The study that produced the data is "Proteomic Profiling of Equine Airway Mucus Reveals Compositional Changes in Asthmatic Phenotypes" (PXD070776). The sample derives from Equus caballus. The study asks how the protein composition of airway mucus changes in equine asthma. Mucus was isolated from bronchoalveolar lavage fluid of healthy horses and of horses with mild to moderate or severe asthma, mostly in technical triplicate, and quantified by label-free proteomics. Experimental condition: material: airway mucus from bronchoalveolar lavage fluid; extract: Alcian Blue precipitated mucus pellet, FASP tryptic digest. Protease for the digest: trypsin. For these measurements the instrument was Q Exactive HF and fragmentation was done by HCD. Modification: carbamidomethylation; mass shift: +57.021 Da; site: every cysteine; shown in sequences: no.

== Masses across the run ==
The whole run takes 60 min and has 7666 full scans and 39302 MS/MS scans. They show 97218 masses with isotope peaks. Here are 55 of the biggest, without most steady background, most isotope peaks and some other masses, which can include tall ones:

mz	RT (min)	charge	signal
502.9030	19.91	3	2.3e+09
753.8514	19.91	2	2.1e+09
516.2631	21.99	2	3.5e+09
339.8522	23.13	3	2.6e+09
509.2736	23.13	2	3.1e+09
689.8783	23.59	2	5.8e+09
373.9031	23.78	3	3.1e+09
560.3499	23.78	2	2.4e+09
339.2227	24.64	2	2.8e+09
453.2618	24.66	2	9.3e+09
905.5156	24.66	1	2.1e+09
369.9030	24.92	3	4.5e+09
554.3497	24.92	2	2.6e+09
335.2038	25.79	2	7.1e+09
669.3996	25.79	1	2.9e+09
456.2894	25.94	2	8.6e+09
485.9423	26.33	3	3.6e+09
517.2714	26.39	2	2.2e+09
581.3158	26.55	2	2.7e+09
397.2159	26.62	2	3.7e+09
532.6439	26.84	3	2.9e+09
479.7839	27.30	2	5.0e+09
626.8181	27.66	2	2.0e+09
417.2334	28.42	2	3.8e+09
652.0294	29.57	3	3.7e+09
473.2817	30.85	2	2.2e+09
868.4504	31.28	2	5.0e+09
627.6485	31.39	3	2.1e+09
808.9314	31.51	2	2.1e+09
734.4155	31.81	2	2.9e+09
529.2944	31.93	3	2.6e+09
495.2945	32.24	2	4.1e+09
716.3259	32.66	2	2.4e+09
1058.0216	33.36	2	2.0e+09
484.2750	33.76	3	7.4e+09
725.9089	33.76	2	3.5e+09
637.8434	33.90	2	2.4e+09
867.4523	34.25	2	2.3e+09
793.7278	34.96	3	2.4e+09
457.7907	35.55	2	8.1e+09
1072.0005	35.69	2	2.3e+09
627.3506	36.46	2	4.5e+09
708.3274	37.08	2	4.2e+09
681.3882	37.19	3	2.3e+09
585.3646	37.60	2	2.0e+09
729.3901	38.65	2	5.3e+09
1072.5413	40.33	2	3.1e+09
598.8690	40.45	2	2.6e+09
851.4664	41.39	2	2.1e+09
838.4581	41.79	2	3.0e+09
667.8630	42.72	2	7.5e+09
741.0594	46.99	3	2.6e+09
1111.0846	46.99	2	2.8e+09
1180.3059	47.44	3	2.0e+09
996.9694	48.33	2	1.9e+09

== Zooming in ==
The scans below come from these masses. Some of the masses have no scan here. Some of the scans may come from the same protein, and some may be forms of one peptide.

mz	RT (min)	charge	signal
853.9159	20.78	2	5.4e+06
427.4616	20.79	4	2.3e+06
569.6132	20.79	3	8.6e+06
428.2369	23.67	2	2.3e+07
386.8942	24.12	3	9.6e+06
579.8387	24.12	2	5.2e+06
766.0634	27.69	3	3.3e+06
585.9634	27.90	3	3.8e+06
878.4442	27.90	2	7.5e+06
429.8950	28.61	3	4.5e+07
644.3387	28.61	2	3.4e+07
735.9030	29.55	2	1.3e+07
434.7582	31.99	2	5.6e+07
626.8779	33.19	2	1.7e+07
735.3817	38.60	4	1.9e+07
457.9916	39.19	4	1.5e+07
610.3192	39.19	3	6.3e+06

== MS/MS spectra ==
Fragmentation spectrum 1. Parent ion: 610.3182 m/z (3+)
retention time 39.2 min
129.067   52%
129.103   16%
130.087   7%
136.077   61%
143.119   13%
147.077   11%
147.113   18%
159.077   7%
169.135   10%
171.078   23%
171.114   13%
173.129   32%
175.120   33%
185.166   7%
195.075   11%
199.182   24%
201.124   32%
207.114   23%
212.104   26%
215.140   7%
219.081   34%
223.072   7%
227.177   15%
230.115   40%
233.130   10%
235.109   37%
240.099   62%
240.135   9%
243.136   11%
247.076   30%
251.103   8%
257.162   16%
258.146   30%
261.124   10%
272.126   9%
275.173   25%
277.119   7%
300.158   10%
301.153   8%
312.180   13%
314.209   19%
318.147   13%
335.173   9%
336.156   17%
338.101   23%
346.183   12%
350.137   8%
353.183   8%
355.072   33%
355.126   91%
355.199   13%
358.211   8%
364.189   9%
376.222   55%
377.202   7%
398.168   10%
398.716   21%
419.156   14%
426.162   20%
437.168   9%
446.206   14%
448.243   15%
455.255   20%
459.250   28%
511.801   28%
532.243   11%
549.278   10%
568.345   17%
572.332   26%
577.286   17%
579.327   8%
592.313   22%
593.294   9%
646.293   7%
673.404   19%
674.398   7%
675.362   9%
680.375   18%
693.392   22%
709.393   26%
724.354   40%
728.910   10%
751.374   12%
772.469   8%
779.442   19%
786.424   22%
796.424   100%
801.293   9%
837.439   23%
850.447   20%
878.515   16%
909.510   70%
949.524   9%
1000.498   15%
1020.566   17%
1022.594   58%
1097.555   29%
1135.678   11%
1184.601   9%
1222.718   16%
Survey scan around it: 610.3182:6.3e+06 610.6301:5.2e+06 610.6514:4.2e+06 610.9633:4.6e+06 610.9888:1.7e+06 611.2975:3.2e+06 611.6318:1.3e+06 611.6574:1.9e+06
Peak annotations: y(1) +R 175.12; y(2) +H 312.18; y(3) +F 459.25; y(4) +I 572.33; y(5) +H 709.39; y(5)^2+ 355.20; y(6) +S 796.42; y(6)^2+ 398.72; y(7) +I 909.51; y(7)^2+ 455.26; y(8) +L 1022.59; y(8)^2+ 511.80; y(9) +I 1135.68; y(9)^2+ 568.35; y(10) +S 1222.72; y(11)^2+ +Y 693.39; y(12)^2+ +A 728.91; y(13)^2+ +D 786.42; y(14)^2+ +Q 850.45; b(2)-H2O 240.10; b(3)-H2O 355.13; b(4)-H2O 426.16; a(2) 230.12; int. SI-CO 173.13; int. IL-CO 199.18; int. SI 201.12; int. AY-CO 207.11; int. IL 227.18; int. AY 235.11; int. YS 251.10; int. SIL 314.21; int. DAY 350.14; int. YSI 364.19; int. DAYS 437.17; immonium Y 136.08
Candidates, best first:
#1 EQDAYSILISHIFHR | 0.99
Protein: GDH/6PGL endoplasmic bifunctional protein (H6PD, A0A3Q2I1G0)

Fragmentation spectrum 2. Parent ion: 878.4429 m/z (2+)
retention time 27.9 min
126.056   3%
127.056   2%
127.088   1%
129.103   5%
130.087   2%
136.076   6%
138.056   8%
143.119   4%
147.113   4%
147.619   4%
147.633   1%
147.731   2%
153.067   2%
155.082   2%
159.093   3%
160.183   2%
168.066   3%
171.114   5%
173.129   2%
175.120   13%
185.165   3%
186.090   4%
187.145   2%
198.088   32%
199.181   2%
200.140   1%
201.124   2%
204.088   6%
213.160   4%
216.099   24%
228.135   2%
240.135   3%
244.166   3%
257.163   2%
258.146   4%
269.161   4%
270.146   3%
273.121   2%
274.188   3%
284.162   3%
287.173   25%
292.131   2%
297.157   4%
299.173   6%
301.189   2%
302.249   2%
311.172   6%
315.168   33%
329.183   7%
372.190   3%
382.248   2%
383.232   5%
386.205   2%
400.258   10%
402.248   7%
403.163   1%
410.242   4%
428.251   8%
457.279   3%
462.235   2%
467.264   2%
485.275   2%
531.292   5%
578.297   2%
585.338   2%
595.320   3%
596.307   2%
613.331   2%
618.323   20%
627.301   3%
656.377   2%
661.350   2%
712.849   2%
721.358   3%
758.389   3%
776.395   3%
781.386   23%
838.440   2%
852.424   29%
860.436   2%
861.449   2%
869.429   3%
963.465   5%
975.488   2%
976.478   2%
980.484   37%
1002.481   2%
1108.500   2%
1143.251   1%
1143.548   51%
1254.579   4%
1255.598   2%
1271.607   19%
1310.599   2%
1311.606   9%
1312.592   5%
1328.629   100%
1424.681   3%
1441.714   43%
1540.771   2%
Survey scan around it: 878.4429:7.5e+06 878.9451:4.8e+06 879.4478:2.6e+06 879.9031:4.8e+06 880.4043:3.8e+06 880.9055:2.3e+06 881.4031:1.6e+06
Peak annotations: y(1) +R 175.12; y(2) +V 274.19; y(3) +Q 402.25; y(4) +E 531.29; y(5) +S 618.32; y(6) +Y 781.39; y(7) +A 852.42; y(8) +Q 980.48; y(9) +Y 1143.55; y(10) +Q 1271.61; y(11) +G 1328.63; y(12) +L 1441.71; y(12)^2+ 721.36; y(13) +V 1540.77; b(3) +GSA 216.10; b(4) +V 315.17; b(5) +L 428.25; b(6) +G 485.28; b(7) +Q 613.33; b(8) +Y 776.40; b(10) +QA 975.49; y(2)-NH3 257.16; y(8)-NH3 963.47; y(10)-NH3 1254.58; y(10)-H2O^2+ 627.30; y(11)-NH3 1311.61; y(12)-NH3 1424.68; y(12)-NH3^2+ 712.85; b(3)-H2O 198.09; b(4)-H2O 297.16; b(5)-H2O 410.24; b(6)-H2O 467.26; b(7)-H2O 595.32; b(7)-NH3 596.31; b(8)-H2O 758.39; a(4) 287.17; a(5) 400.26; a(6) 457.28; a(7) 585.34; precursor-H2O^2+ 869.43; int. AV-CO 143.12; int. AV 171.11; int. VL-CO 185.17; int. GQ 186.09; int. QV-CO 200.14; int. VL 213.16; int. QV 228.14; int. SAV-H2O 240.14; int. SAV 258.15; int. QY 292.13; int. LGQ 299.17; int. LGQY 462.24; immonium Y 136.08
Candidates, best first:
#1 GSAVLGQYQAYSEQVR | 0.99
Protein: GDH/6PGL endoplasmic bifunctional protein (H6PD, A0A3Q2I1G0)

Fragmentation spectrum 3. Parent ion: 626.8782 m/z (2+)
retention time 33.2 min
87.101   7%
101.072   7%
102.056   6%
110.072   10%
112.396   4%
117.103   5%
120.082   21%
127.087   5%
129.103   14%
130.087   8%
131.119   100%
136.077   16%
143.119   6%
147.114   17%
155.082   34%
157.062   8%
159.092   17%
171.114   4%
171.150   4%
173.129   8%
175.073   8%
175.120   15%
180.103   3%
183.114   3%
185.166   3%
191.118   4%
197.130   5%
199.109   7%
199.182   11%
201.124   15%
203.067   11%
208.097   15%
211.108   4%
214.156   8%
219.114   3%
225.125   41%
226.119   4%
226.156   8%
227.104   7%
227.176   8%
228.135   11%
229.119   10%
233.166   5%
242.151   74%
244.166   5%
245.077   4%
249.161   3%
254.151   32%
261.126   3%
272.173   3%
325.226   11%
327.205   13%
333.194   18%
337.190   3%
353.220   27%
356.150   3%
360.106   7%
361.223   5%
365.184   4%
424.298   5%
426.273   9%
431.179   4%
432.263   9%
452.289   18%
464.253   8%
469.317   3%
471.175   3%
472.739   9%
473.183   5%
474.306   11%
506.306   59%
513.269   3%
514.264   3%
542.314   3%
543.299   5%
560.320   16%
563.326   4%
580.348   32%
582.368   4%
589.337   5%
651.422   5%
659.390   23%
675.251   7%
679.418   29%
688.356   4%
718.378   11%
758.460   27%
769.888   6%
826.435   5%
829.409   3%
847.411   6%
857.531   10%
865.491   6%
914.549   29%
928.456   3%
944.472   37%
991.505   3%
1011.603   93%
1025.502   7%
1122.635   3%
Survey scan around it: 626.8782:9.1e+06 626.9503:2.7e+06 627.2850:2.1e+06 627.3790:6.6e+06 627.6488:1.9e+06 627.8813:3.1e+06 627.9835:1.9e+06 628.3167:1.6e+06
Peak annotations: y(1) +K 147.11; y(2) +W 333.19; y(3) +V 432.26; y(4) +Q 560.32; y(5) +V 659.39; y(6) +V 758.46; y(7) +V 857.53; y(8) +G 914.55; y(9) +P 1011.60; y(9)^2+ 506.31; b(2) +LQ 242.15; y(1)-H2O 129.10; y(1)-NH3 130.09; y(4)-H2O 542.31; y(4)-NH3 543.30; y(10)-NH3 1122.64; b(2)-NH3 225.13; a(2) 214.16; int. PGV 254.15; int. VVQ 327.21; int. PGVV 353.22; int. VVVQ 426.27; int. PGVVV 452.29; int. PGVVVQ 580.35; immonium Q 101.07; immonium W 159.09
Candidates, best first:
#1 LQPGVVVQVWK | 0.99
Protein: Beta-hexosaminidase (HEXB, F6VE62)
Likely interfering peptide: SDLDEDIM[+15.9949]PEEDIVSR (3+, m/z 626.95): y(1) 175.12; b(2) 203.07; y(3) 361.22; b(4) 431.18; y(4) 474.31; y(5) 589.34; b(6) 675.25; y(6) 718.38; y(8) 944.47

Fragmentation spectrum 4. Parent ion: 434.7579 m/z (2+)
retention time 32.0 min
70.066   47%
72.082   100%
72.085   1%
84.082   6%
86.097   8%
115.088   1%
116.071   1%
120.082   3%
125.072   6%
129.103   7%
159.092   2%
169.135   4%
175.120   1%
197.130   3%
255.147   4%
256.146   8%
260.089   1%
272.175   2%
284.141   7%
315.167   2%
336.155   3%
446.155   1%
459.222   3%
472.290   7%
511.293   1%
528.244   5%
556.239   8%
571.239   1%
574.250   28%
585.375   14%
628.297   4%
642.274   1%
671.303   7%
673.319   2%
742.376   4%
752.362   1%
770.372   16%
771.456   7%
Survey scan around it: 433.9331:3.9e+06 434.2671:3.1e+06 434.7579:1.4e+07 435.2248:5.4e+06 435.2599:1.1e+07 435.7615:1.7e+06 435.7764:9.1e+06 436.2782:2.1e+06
Peak annotations: y(1) +R 175.12; y(2) +P 272.18; y(4) +SL 472.29; y(5) +I 585.38; y(6) +W 771.46; b(2) +PW 284.14; y(2)-NH3 255.15; a(2) 256.15; immonium P 70.07; immonium L/I 86.10; immonium W 159.09
Candidates, best first:
#1 PWISLPR | 0.85

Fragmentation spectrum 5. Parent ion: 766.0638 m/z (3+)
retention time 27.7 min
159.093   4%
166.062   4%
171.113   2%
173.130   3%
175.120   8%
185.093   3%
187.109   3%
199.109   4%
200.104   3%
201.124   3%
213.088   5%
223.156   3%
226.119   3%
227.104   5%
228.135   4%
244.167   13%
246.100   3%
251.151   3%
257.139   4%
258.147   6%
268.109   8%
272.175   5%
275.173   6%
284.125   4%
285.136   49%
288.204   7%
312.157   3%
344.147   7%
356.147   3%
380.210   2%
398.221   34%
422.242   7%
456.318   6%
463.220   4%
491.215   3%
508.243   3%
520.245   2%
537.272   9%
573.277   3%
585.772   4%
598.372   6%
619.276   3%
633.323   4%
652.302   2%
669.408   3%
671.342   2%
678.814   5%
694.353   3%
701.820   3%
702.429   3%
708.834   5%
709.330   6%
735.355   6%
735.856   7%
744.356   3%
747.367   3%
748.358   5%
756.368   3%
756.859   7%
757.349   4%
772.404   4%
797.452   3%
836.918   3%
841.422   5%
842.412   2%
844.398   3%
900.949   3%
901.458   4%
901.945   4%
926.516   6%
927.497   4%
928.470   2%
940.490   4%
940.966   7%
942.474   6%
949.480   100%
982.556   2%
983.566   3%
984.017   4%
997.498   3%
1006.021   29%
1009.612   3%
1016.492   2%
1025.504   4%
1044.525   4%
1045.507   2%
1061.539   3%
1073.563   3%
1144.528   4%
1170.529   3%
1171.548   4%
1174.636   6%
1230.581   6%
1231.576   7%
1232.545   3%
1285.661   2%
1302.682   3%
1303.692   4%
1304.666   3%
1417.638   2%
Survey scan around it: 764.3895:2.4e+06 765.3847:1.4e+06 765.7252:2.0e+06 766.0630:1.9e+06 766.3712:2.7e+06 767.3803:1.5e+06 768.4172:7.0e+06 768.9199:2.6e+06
Peak annotations: y(1) +R 175.12; y(2) +P 272.18; y(13)^2+ 772.40; y(14)^2+ +E 836.92; y(15)^2+ +Q 900.95; y(16)^2+ +P 949.48; y(16)^3+ 633.32; y(17)^2+ +L 1006.02; b(2) +FH 285.14; b(3) +L 398.22; y(16)-NH3^2+ 940.97; b(3)-H2O 380.21; b(6)-NH3 735.36; b(10)-NH3 1171.55; a(2) 257.14; int. SL-CO 173.13; int. VS 187.11; int. SL 201.12; int. HL-CO 223.16; int. PQ 226.12; int. HL 251.15; y(15)^2+ 13C 901.46
Candidates, best first:
#1 FHLPQESSYVSTQYSLRPR via the M+1 peak | 0.90
Protein: Delta(14)-sterol reductase LBR (LBR, A0A3Q2GWX9)

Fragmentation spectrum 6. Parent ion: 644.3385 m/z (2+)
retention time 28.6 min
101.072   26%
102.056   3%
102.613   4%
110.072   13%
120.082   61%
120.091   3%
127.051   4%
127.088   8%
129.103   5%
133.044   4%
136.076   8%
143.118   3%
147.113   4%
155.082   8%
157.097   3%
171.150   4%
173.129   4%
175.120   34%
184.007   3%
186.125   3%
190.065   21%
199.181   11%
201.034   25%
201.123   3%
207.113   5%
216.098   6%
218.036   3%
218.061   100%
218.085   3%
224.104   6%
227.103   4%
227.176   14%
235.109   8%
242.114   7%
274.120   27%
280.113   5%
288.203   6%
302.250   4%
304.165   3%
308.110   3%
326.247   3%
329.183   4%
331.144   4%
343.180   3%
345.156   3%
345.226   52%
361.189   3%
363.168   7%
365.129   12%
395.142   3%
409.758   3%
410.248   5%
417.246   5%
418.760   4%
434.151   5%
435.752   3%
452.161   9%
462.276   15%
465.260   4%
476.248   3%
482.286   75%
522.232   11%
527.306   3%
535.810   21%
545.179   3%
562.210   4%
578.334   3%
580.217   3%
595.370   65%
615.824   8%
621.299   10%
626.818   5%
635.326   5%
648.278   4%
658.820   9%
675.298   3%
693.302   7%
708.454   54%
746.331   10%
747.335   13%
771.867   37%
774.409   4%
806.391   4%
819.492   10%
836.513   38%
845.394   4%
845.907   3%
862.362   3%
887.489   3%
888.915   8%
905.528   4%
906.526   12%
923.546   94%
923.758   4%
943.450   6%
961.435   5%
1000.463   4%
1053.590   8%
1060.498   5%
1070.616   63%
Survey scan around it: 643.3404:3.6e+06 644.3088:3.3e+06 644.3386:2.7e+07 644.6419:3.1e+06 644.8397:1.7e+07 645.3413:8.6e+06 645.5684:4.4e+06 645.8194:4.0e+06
Peak annotations: y(1) +R 175.12; y(2) +I 288.20; y(3) +G 345.23; y(4) +H 482.29; y(5) +L 595.37; y(6) +L 708.45; y(7) +Q 836.51; y(7)^2+ 418.76; y(8) +S 923.55; y(8)^2+ 462.28; y(9) +F 1070.62; y(9)^2+ 535.81; y(10)^2+ +C 615.82; b(2) +GC 218.06; b(3) +F 365.13; b(4) +S 452.16; b(5) +Q 580.22; b(6) +L 693.30; b(7) +L 806.39; b(8) +H 943.45; b(9) +G 1000.46; y(4)-NH3 465.26; y(7)-NH3 819.49; y(7)-NH3^2+ 410.25; y(8)-H2O 905.53; y(8)-NH3 906.53; y(9)-NH3 1053.59; b(4)-H2O 434.15; b(5)-H2O 562.21; b(6)-H2O 675.30; a(2) 190.07; precursor-H2O^2+ 635.33; int. LL-CO 199.18; int. FS-CO 207.11; int. SQ 216.10; int. LL 227.18; int. FS 235.11; int. CF-CO 280.11; int. CF 308.11; int. SQL 329.18; int. FSQ-H2O 345.16; int. FSQ 363.17; int. CFS 395.14; immonium Q 101.07; immonium H 110.07; immonium F 120.08; immonium C(cam) 133.04
Candidates, best first:
#1 GCFSQLLHGIR | 0.99
Protein: Tetraspanin-1 (LURAP1, F6PSZ4)

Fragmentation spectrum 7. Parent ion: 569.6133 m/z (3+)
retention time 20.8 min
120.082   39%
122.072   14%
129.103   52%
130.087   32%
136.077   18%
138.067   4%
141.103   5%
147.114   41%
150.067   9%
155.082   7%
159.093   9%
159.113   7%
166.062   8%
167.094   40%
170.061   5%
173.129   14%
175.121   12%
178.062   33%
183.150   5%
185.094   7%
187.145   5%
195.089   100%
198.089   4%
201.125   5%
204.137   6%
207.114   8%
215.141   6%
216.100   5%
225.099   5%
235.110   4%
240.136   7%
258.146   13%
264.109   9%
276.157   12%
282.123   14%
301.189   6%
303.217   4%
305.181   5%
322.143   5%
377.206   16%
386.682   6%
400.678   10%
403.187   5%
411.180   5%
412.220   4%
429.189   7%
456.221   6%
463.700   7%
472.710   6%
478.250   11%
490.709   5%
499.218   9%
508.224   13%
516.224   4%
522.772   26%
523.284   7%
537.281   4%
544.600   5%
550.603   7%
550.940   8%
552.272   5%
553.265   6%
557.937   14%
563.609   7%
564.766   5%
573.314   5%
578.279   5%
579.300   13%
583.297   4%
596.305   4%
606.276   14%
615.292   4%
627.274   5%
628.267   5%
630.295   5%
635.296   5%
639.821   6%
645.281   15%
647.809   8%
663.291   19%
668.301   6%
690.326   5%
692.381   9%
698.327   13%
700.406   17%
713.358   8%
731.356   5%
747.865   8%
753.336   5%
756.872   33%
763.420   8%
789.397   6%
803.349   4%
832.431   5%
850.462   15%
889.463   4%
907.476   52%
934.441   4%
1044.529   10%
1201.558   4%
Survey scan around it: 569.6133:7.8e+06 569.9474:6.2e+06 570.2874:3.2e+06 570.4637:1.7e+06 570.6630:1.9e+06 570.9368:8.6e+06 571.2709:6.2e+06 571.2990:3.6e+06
Peak annotations: y(1) +K 147.11; y(2) +E 276.16; y(3) +T 377.21; y(4) +T 478.25; y(5) +T 579.30; y(6) +L 692.38; y(7) +A 763.42; y(8) +S 850.46; y(9) +G 907.48; y(10) +H 1044.53; y(10)^2+ 522.77; y(11)^2+ +F 596.31; y(12)^2+ +S 639.82; y(13)^2+ +F 713.36; y(14)^2+ +S 756.87; y(15)^3+ +H 550.60; b(2) +GH 195.09; b(3) +S 282.12; b(4) +F 429.19; b(5) +S 516.22; b(6) +F 663.29; b(7)^2+ +H 400.68; b(9)^2+ +GS 472.71; b(10)^2+ +A 508.22; b(11)^2+ +L 564.77; b(12)^2+ +T 615.29; y(1)-H2O 129.10; y(1)-NH3 130.09; y(2)-H2O 258.15; y(9)-H2O 889.46; y(14)-H2O^2+ 747.87; b(3)-H2O 264.11; b(4)-H2O 411.18; b(6)-H2O 645.28; b(9)-H2O^2+ 463.70; b(10)-H2O^2+ 499.22; b(12)-H2O^2+ 606.28; a(2) 167.09; a(6) 635.30; precursor-H2O^3+ 563.61; int. LT-CO 187.15; int. GSA-H2O 198.09; int. SF-CO 207.11; int. LT 215.14; int. GSA 216.10; int. HS 225.10; int. SF 235.11; int. SFS 322.14; immonium F 120.08; y(15)^3+ 13C 550.94
Candidates, best first:
#1 GHSFSFHGSALTTTEK | 0.99
Protein: GDH/6PGL endoplasmic bifunctional protein (H6PD, A0A3Q2I1G0)

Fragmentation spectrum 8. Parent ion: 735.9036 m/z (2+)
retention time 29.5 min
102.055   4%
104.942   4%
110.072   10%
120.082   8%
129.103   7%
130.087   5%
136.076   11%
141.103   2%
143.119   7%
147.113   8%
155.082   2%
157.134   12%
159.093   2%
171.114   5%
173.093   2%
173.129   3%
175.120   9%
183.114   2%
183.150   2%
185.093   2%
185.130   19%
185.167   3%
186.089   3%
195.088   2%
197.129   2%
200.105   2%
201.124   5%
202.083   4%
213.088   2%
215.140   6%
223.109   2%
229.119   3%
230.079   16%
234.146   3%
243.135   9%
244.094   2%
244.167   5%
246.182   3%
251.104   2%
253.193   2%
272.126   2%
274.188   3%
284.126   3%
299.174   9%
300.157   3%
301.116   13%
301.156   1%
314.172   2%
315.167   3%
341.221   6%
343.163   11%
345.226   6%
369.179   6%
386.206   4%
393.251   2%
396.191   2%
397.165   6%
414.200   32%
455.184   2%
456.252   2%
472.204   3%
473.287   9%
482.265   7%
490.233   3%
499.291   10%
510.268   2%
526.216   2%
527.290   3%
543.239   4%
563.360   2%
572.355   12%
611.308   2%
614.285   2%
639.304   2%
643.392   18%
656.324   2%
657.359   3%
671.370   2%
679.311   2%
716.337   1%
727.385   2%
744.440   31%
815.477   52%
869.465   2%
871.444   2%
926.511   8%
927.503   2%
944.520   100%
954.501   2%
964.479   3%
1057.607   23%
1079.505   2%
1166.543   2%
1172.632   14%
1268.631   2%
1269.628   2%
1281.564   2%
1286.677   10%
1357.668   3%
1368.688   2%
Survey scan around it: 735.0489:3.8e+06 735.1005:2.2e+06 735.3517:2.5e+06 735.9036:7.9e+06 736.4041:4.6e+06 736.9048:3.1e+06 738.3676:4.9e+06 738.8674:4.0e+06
Peak annotations: y(1) +R 175.12; y(2) +V 274.19; y(3) +A 345.23; y(4) +Q 473.29; y(5) +V 572.36; y(6) +A 643.39; y(7) +T 744.44; y(8) +A 815.48; y(9) +E 944.52; y(10) +I 1057.61; y(11) +D 1172.63; y(12) +N 1286.68; b(2) +LA 185.13; b(3) +N 299.17; b(4) +D 414.20; b(5) +I 527.29; b(6) +E 656.32; y(9)-H2O 926.51; y(9)-NH3 927.50; b(4)-H2O 396.19; b(6)-NH3 639.30; a(2) 157.13; a(4) 386.21; a(5) 499.29; precursor-NH3^2+ 727.39; int. AV-CO 143.12; int. AT-H2O 155.08; int. AV 171.11; int. AT 173.09; int. AN 186.09; int. QA 200.11; int. DI-CO 201.12; int. ND-CO 202.08; int. IE-CO 215.14; int. DI 229.12; int. ND 230.08; int. IE 243.14; int. AND 301.12; int. IEA 314.17; int. NDI 343.16; int. NDIE 472.20; immonium E 102.06
Candidates, best first:
#1 LANDIEATAVQAVR | 0.99
Protein: GDH/6PGL endoplasmic bifunctional protein (H6PD, A0A3Q2I1G0)

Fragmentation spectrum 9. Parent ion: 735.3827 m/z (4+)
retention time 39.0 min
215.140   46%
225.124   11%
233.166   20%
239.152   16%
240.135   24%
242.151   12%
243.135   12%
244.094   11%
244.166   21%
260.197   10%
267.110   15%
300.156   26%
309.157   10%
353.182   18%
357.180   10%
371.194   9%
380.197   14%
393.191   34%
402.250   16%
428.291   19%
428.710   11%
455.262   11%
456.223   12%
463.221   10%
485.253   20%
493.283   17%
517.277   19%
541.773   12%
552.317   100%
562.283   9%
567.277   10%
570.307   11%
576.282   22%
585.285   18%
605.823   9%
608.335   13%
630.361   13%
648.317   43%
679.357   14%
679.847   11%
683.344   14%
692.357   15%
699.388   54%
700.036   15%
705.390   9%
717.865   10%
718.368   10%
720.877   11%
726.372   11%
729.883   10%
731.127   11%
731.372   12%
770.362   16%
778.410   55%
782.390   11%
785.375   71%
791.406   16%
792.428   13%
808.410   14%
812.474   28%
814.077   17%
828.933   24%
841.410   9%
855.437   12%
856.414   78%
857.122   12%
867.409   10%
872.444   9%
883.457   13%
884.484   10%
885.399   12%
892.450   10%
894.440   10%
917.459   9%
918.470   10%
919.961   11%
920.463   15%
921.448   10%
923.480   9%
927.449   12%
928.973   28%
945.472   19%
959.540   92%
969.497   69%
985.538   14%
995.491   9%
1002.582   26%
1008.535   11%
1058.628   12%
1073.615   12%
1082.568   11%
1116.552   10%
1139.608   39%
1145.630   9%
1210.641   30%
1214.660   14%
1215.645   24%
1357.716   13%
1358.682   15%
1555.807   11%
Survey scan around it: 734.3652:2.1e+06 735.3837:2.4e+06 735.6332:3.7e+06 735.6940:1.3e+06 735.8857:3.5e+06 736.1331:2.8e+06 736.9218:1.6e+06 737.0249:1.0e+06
Peak annotations: y(3) +NLR 402.25; y(4) +D 517.28; y(5) +M 648.32; y(6) +H 785.38; y(6)^2+ 393.19; y(7) +A 856.41; y(7)^2+ 428.71; y(8) +L 969.50; y(8)^2+ 485.25; y(10) +GI 1139.61; y(10)^2+ 570.31; y(11) +A 1210.64; y(11)^2+ 605.82; y(12) +F 1357.72; y(12)^2+ 679.36; y(13)^2+ +T 729.88; y(14) +P 1555.81; y(14)^2+ 778.41; y(15)^2+ +T 828.93; y(22)^3+ 814.08; b(2) +EL 243.14; b(3) +Q 371.19; b(8) 945.47; b(9)^2+ +H 541.77; b(10)^2+ +S 585.29; b(12)^2+ +LT 692.36; b(14)^2+ +PT 791.41; b(17)^2+ +FAG 928.97; y(13)-H2O^2+ 720.88; b(2)-H2O 225.12; b(3)-H2O 353.18; b(10)-H2O^2+ 576.28; b(12)-H2O^2+ 683.34; b(14)-H2O^2+ 782.39; b(17)-H2O^2+ 919.96; a(2) 215.14; precursor-NH3^4+ 731.13; int. LQ 242.15; int. TPT 300.16; precursor-NH3^4+ 13C 731.37; b(17)-H2O^2+ 13C 920.46
Candidates, best first:
#1 ELQKPDSFHSLTPTFAGILAHMDNLR | 0.99
Protein: GDH/6PGL endoplasmic bifunctional protein (H6PD, A0A3Q2I1G0)

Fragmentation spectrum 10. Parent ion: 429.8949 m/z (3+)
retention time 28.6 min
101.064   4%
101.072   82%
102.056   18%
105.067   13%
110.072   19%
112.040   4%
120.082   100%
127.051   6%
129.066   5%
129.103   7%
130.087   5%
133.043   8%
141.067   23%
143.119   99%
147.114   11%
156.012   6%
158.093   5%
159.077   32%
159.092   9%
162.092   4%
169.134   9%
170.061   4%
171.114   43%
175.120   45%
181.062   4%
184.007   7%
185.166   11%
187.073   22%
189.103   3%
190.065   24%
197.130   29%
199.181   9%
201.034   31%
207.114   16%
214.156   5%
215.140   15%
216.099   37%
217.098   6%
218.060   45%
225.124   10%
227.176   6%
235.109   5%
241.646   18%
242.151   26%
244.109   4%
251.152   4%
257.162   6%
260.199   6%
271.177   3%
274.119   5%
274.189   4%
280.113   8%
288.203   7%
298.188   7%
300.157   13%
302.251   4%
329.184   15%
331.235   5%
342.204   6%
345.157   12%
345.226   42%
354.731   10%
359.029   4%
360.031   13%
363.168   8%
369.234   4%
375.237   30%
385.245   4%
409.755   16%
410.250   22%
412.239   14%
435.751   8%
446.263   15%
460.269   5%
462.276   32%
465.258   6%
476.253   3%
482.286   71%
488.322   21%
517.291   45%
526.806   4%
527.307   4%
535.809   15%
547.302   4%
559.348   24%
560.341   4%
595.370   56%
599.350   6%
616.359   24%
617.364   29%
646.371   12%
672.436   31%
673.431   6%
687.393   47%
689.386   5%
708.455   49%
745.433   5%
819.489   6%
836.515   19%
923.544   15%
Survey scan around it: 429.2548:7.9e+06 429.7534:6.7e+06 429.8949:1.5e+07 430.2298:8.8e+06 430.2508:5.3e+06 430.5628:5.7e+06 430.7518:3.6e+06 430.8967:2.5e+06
Same neutral mass as scan 6, in a different charge state and at about the same time. Recurring here: that scan's y(3), y(4), y(5), y(6), y(7), y(8), y(8)^2+ and y(9)^2+.
Peak annotations: y(1) +R 175.12; y(2) +I 288.20; y(3) +G 345.23; y(4) +H 482.29; y(4)^2+ 241.65; y(5) +L 595.37; y(5)^2+ 298.19; y(6) +L 708.46; y(6)^2+ 354.73; y(7) +Q 836.52; y(8) +S 923.54; y(8)^2+ 462.28; y(9)^2+ +F 535.81; b(2) +GC 218.06; y(1)-NH3 158.09; y(2)-NH3 271.18; y(4)-NH3 465.26; y(7)-NH3 819.49; y(7)-NH3^2+ 410.25; y(9)-H2O^2+ 526.81; a(2) 190.07; int. SQL 329.18; int. FSQ-H2O 345.16; int. FSQ 363.17; int. FSQL 476.25; immonium Q 101.07; immonium H 110.07; immonium F 120.08; immonium C(cam) 133.04; y(9)-H2O^2+ 13C 527.31
Candidates, best first:
#1 GCFSQLLHGIR | 0.99
Protein: Tetraspanin-1 (LURAP1, F6PSZ4)
Likely interfering peptide: GELLDAIK (2+, m/z 429.75): y(1) 147.11; b(2) 187.07; y(2) 260.20; b(3) 300.16; y(3) 331.24; y(4) 446.26; y(5) 559.35; y(6) 672.44

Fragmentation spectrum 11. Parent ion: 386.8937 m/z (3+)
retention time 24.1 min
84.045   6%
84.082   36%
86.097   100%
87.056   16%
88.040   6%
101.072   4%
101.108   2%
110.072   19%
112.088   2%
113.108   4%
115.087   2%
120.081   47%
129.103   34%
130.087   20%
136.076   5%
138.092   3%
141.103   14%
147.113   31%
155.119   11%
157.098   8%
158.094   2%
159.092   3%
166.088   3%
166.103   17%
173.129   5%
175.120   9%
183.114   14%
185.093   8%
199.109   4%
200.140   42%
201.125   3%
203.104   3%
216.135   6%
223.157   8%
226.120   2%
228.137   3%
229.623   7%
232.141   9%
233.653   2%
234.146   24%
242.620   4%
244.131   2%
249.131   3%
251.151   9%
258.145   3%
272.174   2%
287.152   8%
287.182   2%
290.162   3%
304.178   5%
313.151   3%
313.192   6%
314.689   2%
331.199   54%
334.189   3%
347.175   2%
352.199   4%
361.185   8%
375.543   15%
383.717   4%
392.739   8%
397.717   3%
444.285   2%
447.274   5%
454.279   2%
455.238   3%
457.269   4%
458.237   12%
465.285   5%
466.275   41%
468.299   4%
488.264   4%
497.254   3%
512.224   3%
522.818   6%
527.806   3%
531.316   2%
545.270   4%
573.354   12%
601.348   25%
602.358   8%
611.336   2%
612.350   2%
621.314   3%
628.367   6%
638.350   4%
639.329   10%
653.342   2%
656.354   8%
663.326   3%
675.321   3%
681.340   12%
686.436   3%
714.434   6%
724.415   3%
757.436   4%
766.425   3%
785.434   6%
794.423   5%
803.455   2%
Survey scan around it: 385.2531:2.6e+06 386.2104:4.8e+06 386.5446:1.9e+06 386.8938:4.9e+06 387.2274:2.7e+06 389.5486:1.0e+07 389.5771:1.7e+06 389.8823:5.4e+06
Peak annotations: y(1) +K 147.11; y(2) +S 234.15; y(3) +P 331.20; y(3)^2+ 166.10; y(4) +L 444.29; y(5) +S 531.32; y(6)^2+ +P 314.69; y(7)^2+ +R 392.74; y(8)^2+ +F 466.28; y(9)^2+ +L 522.82; b(2) +NL 228.14; b(5) +FRP 628.37; y(1)-H2O 129.10; y(1)-NH3 130.09; y(2)-H2O 216.14; y(3)-H2O 313.19; y(3)-H2O^2+ 157.10; y(8)-H2O^2+ 457.27; b(5)-NH3 611.34; a(1) 87.06; a(2) 200.14; int. SL-CO 173.13; int. SL-H2O 183.11; int. PS 185.09; int. SL 201.13; int. FR 304.18; int. RPSL 454.28; int. FRPS 488.26; immonium K-NH3 84.08; immonium L/I 86.10; immonium K 101.11; immonium R-NH3 112.09; immonium F 120.08
Candidates, best first:
#1 NLFRPSLPSK | 0.99
Protein: GDH/6PGL endoplasmic bifunctional protein (H6PD, A0A3Q2I1G0)

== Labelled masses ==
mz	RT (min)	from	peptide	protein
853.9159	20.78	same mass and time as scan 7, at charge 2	GHSFSFHGSALTTTEK	H6PD
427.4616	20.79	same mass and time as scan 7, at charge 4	GHSFSFHGSALTTTEK	H6PD
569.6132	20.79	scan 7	GHSFSFHGSALTTTEK	H6PD
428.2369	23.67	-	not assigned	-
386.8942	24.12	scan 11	NLFRPSLPSK	H6PD
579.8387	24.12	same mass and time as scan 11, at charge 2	NLFRPSLPSK	H6PD
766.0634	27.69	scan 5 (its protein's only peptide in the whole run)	FHLPQESSYVSTQYSLRPR via the M+1 peak	LBR (rests on one peptide)
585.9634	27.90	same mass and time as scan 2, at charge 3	GSAVLGQYQAYSEQVR	H6PD
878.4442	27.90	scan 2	GSAVLGQYQAYSEQVR	H6PD
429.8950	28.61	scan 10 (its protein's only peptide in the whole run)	GCFSQLLHGIR	LURAP1 (rests on one peptide)
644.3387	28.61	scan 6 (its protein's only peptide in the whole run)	GCFSQLLHGIR	LURAP1 (rests on one peptide)
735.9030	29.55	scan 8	LANDIEATAVQAVR	H6PD
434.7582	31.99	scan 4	PWISLPR	-
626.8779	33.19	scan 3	LQPGVVVQVWK	HEXB
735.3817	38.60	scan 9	ELQKPDSFHSLTPTFAGILAHMDNLR	H6PD
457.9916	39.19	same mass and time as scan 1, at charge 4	EQDAYSILISHIFHR	H6PD
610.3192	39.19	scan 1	EQDAYSILISHIFHR	H6PD

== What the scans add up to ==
- Scans 1, 2, 7, 8, 9 and 11: 6 peptides of GDH/6PGL endoplasmic bifunctional protein (H6PD, A0A3Q2I1G0). These scans cover residues 74-89, 323-338, 340-365, 434-443, 472-486 and 585-598 of its 809 residues.